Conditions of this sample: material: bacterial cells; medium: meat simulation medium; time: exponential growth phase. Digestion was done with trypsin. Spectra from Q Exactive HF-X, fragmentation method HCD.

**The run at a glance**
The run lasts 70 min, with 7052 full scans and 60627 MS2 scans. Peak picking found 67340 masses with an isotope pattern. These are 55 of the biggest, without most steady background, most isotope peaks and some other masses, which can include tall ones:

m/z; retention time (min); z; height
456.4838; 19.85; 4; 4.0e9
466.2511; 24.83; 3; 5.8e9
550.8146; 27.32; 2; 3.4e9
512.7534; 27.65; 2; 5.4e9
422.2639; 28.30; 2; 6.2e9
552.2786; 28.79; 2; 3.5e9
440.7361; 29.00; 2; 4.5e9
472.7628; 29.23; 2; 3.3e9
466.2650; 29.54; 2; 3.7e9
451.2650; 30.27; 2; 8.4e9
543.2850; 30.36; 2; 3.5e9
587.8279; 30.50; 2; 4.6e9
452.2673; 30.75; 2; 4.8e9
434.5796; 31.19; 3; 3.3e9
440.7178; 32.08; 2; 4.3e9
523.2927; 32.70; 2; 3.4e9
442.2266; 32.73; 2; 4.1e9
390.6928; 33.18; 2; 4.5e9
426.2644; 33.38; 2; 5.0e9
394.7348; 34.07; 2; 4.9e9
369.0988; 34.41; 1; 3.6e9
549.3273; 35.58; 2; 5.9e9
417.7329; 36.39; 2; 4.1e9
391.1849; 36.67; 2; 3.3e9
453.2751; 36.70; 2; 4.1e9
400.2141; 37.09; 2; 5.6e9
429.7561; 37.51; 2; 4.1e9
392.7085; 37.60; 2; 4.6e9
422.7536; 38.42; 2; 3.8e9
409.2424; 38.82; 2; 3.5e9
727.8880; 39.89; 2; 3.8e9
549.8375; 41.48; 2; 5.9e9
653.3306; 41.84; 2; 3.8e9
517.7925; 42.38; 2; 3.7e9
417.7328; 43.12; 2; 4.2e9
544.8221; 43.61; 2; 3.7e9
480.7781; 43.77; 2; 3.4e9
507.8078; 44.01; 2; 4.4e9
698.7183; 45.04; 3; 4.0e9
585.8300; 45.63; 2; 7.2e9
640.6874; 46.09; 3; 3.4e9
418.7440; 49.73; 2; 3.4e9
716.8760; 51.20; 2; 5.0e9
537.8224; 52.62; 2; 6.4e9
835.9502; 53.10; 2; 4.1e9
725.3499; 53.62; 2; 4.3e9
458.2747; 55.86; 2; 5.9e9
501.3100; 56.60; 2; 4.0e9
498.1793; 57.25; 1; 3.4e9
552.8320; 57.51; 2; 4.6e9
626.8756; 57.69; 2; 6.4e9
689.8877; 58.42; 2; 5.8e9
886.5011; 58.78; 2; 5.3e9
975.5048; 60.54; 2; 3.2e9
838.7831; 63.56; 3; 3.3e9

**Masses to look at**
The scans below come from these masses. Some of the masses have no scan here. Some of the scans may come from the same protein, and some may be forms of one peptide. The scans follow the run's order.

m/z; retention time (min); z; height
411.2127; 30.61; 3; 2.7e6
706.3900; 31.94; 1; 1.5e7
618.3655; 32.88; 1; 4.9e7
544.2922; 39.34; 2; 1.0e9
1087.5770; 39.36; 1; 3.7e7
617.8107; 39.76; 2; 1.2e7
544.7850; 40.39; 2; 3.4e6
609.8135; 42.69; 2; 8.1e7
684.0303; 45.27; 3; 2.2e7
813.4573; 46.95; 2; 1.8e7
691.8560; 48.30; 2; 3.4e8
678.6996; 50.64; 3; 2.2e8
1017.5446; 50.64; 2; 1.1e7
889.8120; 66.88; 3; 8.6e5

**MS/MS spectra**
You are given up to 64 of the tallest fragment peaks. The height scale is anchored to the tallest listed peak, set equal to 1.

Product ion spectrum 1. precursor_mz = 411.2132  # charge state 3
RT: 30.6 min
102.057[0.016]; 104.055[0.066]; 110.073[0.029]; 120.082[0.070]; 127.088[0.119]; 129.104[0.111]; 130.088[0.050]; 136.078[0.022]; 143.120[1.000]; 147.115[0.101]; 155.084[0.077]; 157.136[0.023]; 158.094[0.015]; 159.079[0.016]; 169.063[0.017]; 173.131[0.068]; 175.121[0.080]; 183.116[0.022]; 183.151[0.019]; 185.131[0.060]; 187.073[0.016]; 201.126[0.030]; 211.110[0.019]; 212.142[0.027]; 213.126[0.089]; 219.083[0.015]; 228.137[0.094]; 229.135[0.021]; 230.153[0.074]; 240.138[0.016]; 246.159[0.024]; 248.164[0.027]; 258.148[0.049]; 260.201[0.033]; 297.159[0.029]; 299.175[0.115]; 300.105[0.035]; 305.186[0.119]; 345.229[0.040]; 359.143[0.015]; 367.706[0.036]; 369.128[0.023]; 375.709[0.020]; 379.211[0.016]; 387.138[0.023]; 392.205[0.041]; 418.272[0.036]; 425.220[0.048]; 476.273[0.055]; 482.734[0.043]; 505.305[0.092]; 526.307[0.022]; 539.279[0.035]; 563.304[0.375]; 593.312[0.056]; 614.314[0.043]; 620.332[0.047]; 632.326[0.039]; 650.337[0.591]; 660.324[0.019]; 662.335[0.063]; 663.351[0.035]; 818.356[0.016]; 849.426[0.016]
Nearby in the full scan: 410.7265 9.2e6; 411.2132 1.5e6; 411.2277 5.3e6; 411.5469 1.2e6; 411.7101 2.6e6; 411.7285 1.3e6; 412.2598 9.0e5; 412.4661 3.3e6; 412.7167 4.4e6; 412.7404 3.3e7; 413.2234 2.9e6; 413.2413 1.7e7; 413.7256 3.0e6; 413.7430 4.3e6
Peak labels: y1 (147.12), y2 (260.20), y4 (526.31), y6 2+ (367.71), y7 (849.43), y7 2+ (425.22), y8 2+ (482.73), y9 2+ (539.28), y10 3+ (392.21), b2 (155.08), y1-H2O (129.10), y1-NH3 (130.09), a2 (127.09), imm E (102.06), imm H (110.07)
Possible sequences:
1) GPLDN[Deamidated]AHHELK: 90%
Protein: tRNA (Adenine(22)-N(1))-methyltransferase TrmK (C122C_1197, A0A9Q3SX65)

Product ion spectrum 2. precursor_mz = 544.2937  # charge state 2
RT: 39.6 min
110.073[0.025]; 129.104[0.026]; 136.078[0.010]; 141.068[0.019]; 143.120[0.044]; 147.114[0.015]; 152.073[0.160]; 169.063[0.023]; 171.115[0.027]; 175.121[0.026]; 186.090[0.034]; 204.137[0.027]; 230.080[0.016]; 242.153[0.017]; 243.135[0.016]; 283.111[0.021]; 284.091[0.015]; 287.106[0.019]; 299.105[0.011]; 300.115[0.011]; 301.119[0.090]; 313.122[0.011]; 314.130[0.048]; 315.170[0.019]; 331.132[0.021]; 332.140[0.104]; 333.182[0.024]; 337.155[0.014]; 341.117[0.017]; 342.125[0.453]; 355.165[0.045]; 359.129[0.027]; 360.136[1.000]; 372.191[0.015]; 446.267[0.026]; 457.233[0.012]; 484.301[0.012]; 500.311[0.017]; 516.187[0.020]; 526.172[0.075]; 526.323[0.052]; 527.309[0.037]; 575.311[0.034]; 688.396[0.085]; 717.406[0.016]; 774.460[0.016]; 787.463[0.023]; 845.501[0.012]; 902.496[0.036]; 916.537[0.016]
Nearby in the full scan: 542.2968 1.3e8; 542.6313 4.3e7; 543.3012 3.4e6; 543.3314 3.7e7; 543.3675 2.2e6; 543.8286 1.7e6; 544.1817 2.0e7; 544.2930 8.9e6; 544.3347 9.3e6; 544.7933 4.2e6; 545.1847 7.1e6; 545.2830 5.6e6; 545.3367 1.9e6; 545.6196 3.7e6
Peak labels: y1 (147.11), y2 (204.14), y3 (333.18), y4 (446.27), y5 (575.31), y6 (688.40), y7 (787.46), y8 (902.50), b2 (186.09), b3 (301.12), y1-H2O (129.10), y3-H2O (315.17), b2-NH3 (169.06), b3-H2O (283.11), b3-NH3 (284.09)
Possible sequences:
1) ANDVIEIEGK: 99%
Protein: Translation initiation factor IF-1 (infA, A0AB35G0H3)

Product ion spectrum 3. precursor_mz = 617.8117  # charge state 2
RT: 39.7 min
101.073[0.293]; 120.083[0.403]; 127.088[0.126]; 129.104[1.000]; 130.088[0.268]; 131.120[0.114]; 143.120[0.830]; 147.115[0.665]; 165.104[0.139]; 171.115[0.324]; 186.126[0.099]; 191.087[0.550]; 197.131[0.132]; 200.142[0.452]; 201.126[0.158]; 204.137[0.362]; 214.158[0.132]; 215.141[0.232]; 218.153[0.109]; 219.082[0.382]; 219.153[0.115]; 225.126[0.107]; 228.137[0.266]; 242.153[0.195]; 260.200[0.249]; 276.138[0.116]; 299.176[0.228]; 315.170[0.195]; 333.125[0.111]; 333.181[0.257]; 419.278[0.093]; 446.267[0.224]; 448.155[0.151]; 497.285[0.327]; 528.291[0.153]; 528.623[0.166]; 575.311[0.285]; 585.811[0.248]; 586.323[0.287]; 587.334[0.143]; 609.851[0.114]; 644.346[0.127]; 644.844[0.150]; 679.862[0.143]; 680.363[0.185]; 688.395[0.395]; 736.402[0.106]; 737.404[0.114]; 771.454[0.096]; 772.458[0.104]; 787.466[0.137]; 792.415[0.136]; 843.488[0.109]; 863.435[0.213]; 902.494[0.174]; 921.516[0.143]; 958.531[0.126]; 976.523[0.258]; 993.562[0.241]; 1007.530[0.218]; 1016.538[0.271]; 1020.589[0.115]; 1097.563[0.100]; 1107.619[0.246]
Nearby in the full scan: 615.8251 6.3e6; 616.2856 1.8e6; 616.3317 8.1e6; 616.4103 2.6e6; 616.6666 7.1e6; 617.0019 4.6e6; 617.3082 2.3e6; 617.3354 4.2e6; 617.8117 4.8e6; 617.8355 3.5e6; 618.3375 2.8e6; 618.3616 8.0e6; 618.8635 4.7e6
Relative to scan 2, the neutral mass is about 147.04 Da heavier. Shared peaks include that scan's y1, y2, y3, y4, y5, y6, y7 and y8. Moved by the same mass: scan 2's b2 to 333.13 (b3 here), b3 to 448.16 (b4 here).
Peak labels: y1 (147.12), y2 (204.14), y3 (333.18), y4 (446.27), y5 (575.31), y6 (688.40), y7 (787.47), y8 (902.49), y9 (1016.54), b2 (219.08), b3 (333.13), b4 (448.16), y1-H2O (129.10), y1-NH3 (130.09), y2-H2O (186.13), y3-H2O (315.17), a2 (191.09), p-CH4SO 2+ (585.81)
Possible sequences:
1) M[Oxidation]ANDVIEIEGK: 99%
Protein: Translation initiation factor IF-1 (infA, A0AB35G0H3)
Likely co-fragmented peptide: KSVNEAYAILK, 2+, precursor 618.36. Ions: y2 (260.20), b8 (863.44), y8 (921.52), b9 (976.52), y9 (1020.59), y10 (1107.62)

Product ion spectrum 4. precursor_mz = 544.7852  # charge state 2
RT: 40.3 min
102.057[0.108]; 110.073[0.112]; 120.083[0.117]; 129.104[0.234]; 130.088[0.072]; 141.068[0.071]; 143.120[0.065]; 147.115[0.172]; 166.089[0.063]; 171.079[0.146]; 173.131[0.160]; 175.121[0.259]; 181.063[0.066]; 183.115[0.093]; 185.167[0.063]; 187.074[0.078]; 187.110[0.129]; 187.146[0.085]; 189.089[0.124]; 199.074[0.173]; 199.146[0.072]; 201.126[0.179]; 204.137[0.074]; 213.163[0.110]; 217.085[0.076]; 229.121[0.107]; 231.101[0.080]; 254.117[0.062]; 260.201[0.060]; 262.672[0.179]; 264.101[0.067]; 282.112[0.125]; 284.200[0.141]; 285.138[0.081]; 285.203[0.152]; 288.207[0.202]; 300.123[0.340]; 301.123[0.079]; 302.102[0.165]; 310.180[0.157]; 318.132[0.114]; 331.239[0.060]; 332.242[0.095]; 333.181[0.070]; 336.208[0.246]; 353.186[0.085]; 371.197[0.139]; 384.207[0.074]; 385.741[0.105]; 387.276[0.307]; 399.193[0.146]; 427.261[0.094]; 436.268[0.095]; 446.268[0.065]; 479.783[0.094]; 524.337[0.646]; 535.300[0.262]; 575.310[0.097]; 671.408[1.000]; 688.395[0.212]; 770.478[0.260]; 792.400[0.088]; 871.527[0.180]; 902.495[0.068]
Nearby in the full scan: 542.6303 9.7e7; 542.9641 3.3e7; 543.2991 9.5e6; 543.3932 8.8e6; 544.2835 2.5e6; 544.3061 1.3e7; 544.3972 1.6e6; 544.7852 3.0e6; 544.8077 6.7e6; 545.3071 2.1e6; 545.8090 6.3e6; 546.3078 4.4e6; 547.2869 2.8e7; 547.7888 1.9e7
Relative to scan 2, the neutral mass is about 0.98 Da heavier. Recurring here: that scan's y1, y2, y3, y4, y5, y6 and y8. Shifted by that mass: scan 2's b2 to 187.07, b3 to 302.10.
Peak labels: y1 (147.12), y2 (204.14), y3 (333.18), y4 (446.27), y5 (575.31), y6 (688.40), y8 (902.50), b2 (187.07), b3 (302.10), y1-H2O (129.10), y1-NH3 (130.09), y2-NH3 (187.11), imm E (102.06)
Possible sequences:
1) AN[Deamidated]DVIEIEGK: 90%
Protein: Translation initiation factor IF-1 (infA, A0AB35G0H3)

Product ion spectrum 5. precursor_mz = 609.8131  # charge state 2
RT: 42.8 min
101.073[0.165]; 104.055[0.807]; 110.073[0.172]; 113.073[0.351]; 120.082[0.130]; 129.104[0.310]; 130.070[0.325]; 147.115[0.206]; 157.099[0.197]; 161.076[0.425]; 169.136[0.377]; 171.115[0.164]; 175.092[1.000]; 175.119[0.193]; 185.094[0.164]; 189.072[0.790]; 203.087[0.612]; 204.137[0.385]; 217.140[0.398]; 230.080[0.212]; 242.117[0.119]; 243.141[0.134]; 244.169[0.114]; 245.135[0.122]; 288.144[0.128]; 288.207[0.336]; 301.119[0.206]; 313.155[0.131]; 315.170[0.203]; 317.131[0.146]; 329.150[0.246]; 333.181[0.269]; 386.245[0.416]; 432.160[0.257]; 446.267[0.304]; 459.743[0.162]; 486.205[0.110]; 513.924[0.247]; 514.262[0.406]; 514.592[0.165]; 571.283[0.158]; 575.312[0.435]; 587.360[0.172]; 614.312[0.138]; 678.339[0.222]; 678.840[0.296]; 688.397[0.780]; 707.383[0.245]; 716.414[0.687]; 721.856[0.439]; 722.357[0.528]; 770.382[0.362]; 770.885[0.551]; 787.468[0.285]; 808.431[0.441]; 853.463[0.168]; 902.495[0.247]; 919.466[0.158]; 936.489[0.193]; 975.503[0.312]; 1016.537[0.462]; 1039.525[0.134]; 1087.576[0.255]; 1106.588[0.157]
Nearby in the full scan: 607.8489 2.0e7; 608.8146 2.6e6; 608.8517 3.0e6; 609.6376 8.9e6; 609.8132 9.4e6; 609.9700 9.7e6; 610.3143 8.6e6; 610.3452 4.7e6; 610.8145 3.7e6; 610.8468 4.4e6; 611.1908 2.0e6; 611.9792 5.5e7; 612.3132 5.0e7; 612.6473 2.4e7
Compared with scan 3, the neutral mass is about 16.00 Da lighter. Recurring here: scan 3's y2, y3, y4, y5, y6, y7, y8 and y9. Shifted by that mass: scan 3's b2 to 203.09, b3 to 317.13, b4 to 432.16.
Peak labels: y1 (147.12), y2 (204.14), y3 (333.18), y4 (446.27), y5 (575.31), y6 (688.40), y7 (787.47), y8 (902.50), y9 (1016.54), y10 (1087.58), b2 (203.09), b3 (317.13), b4 (432.16), y1-H2O (129.10), y3-H2O (315.17), a2 (175.09), internal-AND (301.12), internal-NDV (329.15), imm M (104.06)
Possible sequences:
1) MANDVIEIEGK: 99%
Protein: Translation initiation factor IF-1 (infA, A0AB35G0H3)
Likely co-fragmented peptide: GMVPSGASTGEHEAVELR, 3+, precursor 609.64. Ions: y1 (175.12), b2 (189.07), b3 (288.14), y2 (288.21), y5 (587.36), y7 (853.46), y9 (1039.53)

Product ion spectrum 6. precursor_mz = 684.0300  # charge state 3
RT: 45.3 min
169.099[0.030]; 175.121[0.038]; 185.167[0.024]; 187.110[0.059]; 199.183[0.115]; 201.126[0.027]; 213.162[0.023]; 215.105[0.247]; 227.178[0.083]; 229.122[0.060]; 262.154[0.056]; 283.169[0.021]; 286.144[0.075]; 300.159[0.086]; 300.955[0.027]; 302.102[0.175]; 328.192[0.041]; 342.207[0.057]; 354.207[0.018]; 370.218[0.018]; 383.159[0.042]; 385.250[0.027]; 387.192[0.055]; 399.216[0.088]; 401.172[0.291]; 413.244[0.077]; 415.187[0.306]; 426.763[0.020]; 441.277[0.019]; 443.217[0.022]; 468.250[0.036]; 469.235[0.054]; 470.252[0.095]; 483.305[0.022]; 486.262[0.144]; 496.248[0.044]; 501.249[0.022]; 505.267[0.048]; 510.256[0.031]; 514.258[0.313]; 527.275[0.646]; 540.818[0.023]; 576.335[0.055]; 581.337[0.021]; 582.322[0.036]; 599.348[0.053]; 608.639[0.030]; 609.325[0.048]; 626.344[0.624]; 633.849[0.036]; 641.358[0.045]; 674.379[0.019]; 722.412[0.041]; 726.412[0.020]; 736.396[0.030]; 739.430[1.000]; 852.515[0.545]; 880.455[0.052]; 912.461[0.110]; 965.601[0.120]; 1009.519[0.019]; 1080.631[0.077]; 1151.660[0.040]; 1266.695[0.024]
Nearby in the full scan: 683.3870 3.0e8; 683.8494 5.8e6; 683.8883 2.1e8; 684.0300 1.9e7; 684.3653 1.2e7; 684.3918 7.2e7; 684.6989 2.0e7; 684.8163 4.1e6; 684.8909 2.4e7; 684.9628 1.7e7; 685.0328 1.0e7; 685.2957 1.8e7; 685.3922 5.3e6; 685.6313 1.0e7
Peak labels: y6 (736.40), y16 2+ (912.46), b2 (227.18), a2 (199.18)
Possible sequences:
1) ILPGDRVTVEM[Oxidation]SPYDLTK: 45%
2) something unlisted: 55%
Protein: Translation initiation factor IF-1 (infA, A0AB35G0H3), if the peptide is right

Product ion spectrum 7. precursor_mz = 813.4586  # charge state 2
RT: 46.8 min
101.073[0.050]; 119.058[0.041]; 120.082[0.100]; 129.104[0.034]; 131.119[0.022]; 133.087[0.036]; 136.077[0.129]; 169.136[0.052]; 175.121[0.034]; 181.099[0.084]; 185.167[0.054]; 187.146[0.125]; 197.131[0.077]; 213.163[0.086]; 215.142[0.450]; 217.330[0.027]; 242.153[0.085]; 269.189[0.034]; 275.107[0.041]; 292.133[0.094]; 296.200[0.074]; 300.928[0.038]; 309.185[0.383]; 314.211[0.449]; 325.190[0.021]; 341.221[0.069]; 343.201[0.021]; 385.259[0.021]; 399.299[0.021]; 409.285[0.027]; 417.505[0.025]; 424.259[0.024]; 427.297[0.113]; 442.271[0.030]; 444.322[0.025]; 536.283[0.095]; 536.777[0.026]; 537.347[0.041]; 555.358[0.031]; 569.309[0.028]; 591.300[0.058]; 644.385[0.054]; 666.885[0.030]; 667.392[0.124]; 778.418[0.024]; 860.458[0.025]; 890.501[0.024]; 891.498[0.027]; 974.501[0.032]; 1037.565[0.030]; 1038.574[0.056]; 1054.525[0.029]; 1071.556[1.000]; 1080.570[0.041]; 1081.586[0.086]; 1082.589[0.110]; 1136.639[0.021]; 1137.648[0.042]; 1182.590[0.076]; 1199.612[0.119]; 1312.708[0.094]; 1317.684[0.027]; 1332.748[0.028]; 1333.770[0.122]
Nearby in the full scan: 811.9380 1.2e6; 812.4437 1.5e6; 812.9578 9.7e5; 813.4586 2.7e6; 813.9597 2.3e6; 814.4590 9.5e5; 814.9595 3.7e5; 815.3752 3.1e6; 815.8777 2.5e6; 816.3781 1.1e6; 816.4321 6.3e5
Peak labels: y1 (175.12), y5 (644.39), y7 (860.46), y8 (974.50), y9 (1071.56), y9 2+ (536.28), y10 (1199.61), y11 (1312.71), b2 (215.14), b3 (314.21), b4 (427.30), b5 (555.36), y9-NH3 (1054.53), y10-NH3 (1182.59), b2-H2O (197.13), b3-H2O (296.20), b4-H2O (409.29), b5-H2O (537.35), a2 (187.15), a4 (399.30), internal-LV-CO (185.17), internal-LV (213.16), internal-LQ (242.15), internal-VLQ (341.22), imm Q (101.07)
Possible sequences:
1) TLVLQPNTDEQIVR: 99%
Protein: tRNA (Adenine(22)-N(1))-methyltransferase TrmK (C122C_1197, A0A9Q3SX65)

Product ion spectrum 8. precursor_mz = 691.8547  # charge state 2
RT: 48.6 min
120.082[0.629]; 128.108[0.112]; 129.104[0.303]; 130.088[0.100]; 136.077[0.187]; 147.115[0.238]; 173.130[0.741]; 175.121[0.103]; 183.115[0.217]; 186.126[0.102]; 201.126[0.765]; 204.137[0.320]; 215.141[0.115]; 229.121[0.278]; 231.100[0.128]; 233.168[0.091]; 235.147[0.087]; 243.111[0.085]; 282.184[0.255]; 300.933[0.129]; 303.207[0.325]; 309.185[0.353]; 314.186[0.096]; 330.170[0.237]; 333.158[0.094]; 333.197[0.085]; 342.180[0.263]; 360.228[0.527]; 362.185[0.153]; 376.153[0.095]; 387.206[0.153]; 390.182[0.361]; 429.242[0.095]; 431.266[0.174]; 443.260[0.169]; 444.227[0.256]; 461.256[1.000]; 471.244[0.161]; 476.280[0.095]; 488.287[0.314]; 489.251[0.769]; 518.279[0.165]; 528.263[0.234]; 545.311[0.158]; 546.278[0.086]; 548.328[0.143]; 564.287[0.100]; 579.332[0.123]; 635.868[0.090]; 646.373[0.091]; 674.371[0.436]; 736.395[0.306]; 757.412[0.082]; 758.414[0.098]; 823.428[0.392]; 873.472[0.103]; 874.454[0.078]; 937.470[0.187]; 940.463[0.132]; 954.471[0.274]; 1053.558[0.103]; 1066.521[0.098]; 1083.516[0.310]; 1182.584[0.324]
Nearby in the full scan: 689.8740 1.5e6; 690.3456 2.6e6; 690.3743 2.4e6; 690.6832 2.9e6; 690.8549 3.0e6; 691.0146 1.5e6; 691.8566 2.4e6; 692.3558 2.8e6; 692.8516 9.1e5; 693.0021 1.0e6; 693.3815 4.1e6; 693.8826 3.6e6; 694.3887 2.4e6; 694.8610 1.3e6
Peak labels: y1 (147.12), y4 (476.28), y6 (736.40), y7 (823.43), y8 (954.47), y9 (1083.52), y10 (1182.58), b2 (201.13), b4 (429.24), y1-H2O (129.10), y1-NH3 (130.09), b2-H2O (183.12), b3-H2O (282.18), a2 (173.13), internal-TVE (330.17), internal-PYD (376.15), imm Y (136.08)
Possible sequences:
1) VTVEMSPYDLTK: 99%
Protein: Translation initiation factor IF-1 (infA, A0AB35G0H3)

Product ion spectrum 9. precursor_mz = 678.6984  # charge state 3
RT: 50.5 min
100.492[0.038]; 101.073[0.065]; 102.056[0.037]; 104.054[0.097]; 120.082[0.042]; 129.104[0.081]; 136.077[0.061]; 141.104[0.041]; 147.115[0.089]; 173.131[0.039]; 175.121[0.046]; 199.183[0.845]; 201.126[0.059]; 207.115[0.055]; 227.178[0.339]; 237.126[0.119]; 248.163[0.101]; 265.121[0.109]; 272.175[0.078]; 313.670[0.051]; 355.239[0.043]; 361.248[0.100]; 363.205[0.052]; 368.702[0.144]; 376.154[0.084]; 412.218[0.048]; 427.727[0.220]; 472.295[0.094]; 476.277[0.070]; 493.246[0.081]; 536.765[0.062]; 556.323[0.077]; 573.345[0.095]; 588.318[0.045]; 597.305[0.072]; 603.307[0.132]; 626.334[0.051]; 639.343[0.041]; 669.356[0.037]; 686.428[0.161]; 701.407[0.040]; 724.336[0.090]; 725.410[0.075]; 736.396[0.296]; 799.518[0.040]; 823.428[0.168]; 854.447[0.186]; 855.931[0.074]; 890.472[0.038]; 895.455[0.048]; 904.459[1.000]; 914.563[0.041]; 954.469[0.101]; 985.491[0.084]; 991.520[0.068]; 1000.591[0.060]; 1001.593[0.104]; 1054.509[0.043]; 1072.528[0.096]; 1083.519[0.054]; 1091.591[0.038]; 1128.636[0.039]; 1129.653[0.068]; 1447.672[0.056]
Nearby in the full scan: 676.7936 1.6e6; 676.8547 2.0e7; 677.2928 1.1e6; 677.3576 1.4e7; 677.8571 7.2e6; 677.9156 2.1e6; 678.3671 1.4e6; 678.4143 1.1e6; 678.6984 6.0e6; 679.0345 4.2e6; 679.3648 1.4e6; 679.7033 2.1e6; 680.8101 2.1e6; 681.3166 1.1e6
Against scan 8, this peptide measures about 651.38 Da heavier. The peaks in common include that scan's y1, y4, y6, y7, y8 and y9.
Peak labels: y1 (147.12), y2 (248.16), y3 (361.25), y4 (476.28), y5 (639.34), y6 (736.40), y6 2+ (368.70), y7 (823.43), y7 2+ (412.22), y8 (954.47), y9 (1083.52), y15 2+ (855.93), y16 2+ (904.46), y16 3+ (603.31), b2 (227.18), y1-H2O (129.10), y16-H2O 2+ (895.46), a2 (199.18), internal-VT-CO (173.13), internal-VT (201.13), internal-PYD (376.15), internal-PGDRVT (626.33), imm E (102.06), imm M (104.05), imm Y (136.08)
Possible sequences:
1) ILPGDRVTVEMSPYDLTK: 99%
Protein: Translation initiation factor IF-1 (infA, A0AB35G0H3)
Likely co-fragmented peptide: LIQSNIITPLSR, 2+, precursor 677.91. Ions: y1 (175.12), b3 (355.24), y4 (472.30), y5 (573.35), y6 (686.43), y7 (799.52), y9 (1000.59)

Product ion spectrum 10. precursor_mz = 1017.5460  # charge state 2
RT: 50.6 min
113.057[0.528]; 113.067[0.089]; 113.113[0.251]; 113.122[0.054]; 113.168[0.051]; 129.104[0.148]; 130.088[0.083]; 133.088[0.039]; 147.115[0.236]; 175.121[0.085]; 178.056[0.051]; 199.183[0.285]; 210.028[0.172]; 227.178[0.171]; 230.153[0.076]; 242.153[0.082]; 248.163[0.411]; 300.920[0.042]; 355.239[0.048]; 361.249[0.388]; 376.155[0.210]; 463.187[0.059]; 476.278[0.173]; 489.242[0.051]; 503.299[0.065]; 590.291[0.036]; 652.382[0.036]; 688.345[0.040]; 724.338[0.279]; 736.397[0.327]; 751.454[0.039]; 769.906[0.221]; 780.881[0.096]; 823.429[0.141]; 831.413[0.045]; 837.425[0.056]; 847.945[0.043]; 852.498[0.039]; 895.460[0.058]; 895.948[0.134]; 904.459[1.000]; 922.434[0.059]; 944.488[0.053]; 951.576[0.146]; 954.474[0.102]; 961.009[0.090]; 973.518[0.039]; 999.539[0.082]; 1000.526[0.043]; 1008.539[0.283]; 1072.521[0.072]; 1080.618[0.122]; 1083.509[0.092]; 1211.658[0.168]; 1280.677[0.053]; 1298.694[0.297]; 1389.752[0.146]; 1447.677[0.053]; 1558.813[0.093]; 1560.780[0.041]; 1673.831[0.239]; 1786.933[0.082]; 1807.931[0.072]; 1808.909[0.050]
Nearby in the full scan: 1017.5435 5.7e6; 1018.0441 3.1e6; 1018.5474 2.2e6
The same neutral mass as scan 9, at another charge and at about the same time. The peaks in common include scan 9's y2, y3, y4, y6, y7, y8, y9 and y16 2+.
Peak labels: y1 (147.12), y2 (248.16), y3 (361.25), y4 (476.28), y6 (736.40), y7 (823.43), y8 (954.47), y9 (1083.51), y13 2+ (769.91), y16 2+ (904.46), y17 2+ (961.01), b2 (227.18), b6 (652.38), b7 (751.45), b8 (852.50), b9 (951.58), b10 (1080.62), b11 (1211.66), b12 (1298.69), b14 (1558.81), b15 (1673.83), b15 2+ (837.43), b16 (1786.93), b17 2+ (944.49), y1-H2O (129.10), y1-NH3 (130.09), y2-H2O (230.15), y16-H2O 2+ (895.46), y16-NH3 2+ (895.95), b12-H2O (1280.68), a2 (199.18), p-H2O 2+ (1008.54), internal-PYD (376.16), internal-SPYD (463.19), internal-PYDL (489.24), internal-PYDLT (590.29)
Possible sequences:
1) ILPGDRVTVEMSPYDLTK: 99%
Protein: Translation initiation factor IF-1 (infA, A0AB35G0H3)

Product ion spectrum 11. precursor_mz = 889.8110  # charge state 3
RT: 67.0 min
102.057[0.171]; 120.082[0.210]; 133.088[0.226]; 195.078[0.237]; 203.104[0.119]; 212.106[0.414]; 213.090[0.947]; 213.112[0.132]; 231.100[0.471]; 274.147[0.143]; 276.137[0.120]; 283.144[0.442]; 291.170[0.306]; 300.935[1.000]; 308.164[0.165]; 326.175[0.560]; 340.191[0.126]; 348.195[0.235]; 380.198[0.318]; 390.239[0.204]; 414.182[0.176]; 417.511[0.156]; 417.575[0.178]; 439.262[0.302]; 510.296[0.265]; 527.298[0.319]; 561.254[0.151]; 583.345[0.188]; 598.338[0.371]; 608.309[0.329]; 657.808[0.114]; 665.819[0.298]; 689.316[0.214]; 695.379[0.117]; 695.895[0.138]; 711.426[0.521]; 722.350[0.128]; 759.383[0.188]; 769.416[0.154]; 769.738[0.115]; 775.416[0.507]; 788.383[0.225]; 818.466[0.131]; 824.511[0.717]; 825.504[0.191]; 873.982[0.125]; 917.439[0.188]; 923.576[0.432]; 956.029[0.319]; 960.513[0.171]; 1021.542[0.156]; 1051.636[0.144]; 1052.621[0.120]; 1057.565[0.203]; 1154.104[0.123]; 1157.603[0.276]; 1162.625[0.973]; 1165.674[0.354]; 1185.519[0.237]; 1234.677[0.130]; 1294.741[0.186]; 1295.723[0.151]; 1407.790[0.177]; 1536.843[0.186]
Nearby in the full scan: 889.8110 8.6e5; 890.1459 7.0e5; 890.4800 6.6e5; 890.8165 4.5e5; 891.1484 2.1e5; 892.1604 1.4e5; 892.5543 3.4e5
Peak labels: y3 (291.17), y4 (390.24), y5 (527.30), y6 (598.34), y7 (711.43), y8 (824.51), y9 (923.58), y11 (1051.64), y12 (1165.67), y12 2+ (583.35), y13 (1294.74), y14 (1407.79), y15 (1536.84), y16 2+ (818.47), y18 2+ (956.03), y19 2+ (1021.54), y22 2+ (1162.63), y22 3+ (775.42), b2 (231.10), y3-NH3 (274.15), y14-NH3 2+ (695.90), y17-NH3 2+ (873.98), y22-NH3 2+ (1154.10), b2-H2O (213.09), b3-H2O (326.18), b6-H2O (608.31), a1 (102.06), a2 (203.10), internal-PN (212.11), internal-FQ (276.14), internal-PNA (283.14), internal-PNAM (414.18), internal-PNAMF (561.25), internal-PNAMFQ (689.32), imm F (120.08)
Possible sequences:
1) ETLPNAMFQVELENGAVILAHVSGK: 99%
Protein: Translation initiation factor IF-1 (infA, A0AB35G0H3)

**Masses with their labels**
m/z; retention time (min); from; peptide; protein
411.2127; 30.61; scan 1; GPLDN[Deamidated]AHHELK; tRNA (Adenine(22)-N(1))-methyltransferase TrmK (A0A9Q3SX65)
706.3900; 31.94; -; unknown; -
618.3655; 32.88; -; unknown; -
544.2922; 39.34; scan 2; ANDVIEIEGK; infA
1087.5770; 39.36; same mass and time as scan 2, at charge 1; ANDVIEIEGK; infA
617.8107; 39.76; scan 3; M[Oxidation]ANDVIEIEGK; infA
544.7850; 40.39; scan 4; AN[Deamidated]DVIEIEGK; infA
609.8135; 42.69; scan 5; MANDVIEIEGK; infA
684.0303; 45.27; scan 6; ILPGDRVTVEM[Oxidation]SPYDLTK (only a guess); infA, if the peptide is right
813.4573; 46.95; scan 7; TLVLQPNTDEQIVR; tRNA (Adenine(22)-N(1))-methyltransferase TrmK (A0A9Q3SX65)
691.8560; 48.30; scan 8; VTVEMSPYDLTK; infA
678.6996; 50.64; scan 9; ILPGDRVTVEMSPYDLTK; infA
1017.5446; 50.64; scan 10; ILPGDRVTVEMSPYDLTK; infA
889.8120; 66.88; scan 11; ETLPNAMFQVELENGAVILAHVSGK; infA

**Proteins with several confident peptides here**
- Scans 1 and 7: 2 peptides of tRNA (Adenine(22)-N(1))-methyltransferase TrmK (C122C_1197, A0A9Q3SX65). These scans cover residues 54-64 and 118-131 of its 231 residues.
- Scans 2, 3, 4, 5, 8, 9, 10 and 11: 5 peptides of Translation initiation factor IF-1 (infA, A0AB35G0H3). These scans cover residues 1-11, 14-38 and 46-63 of its 71 residues. Scan 6 may belong here too.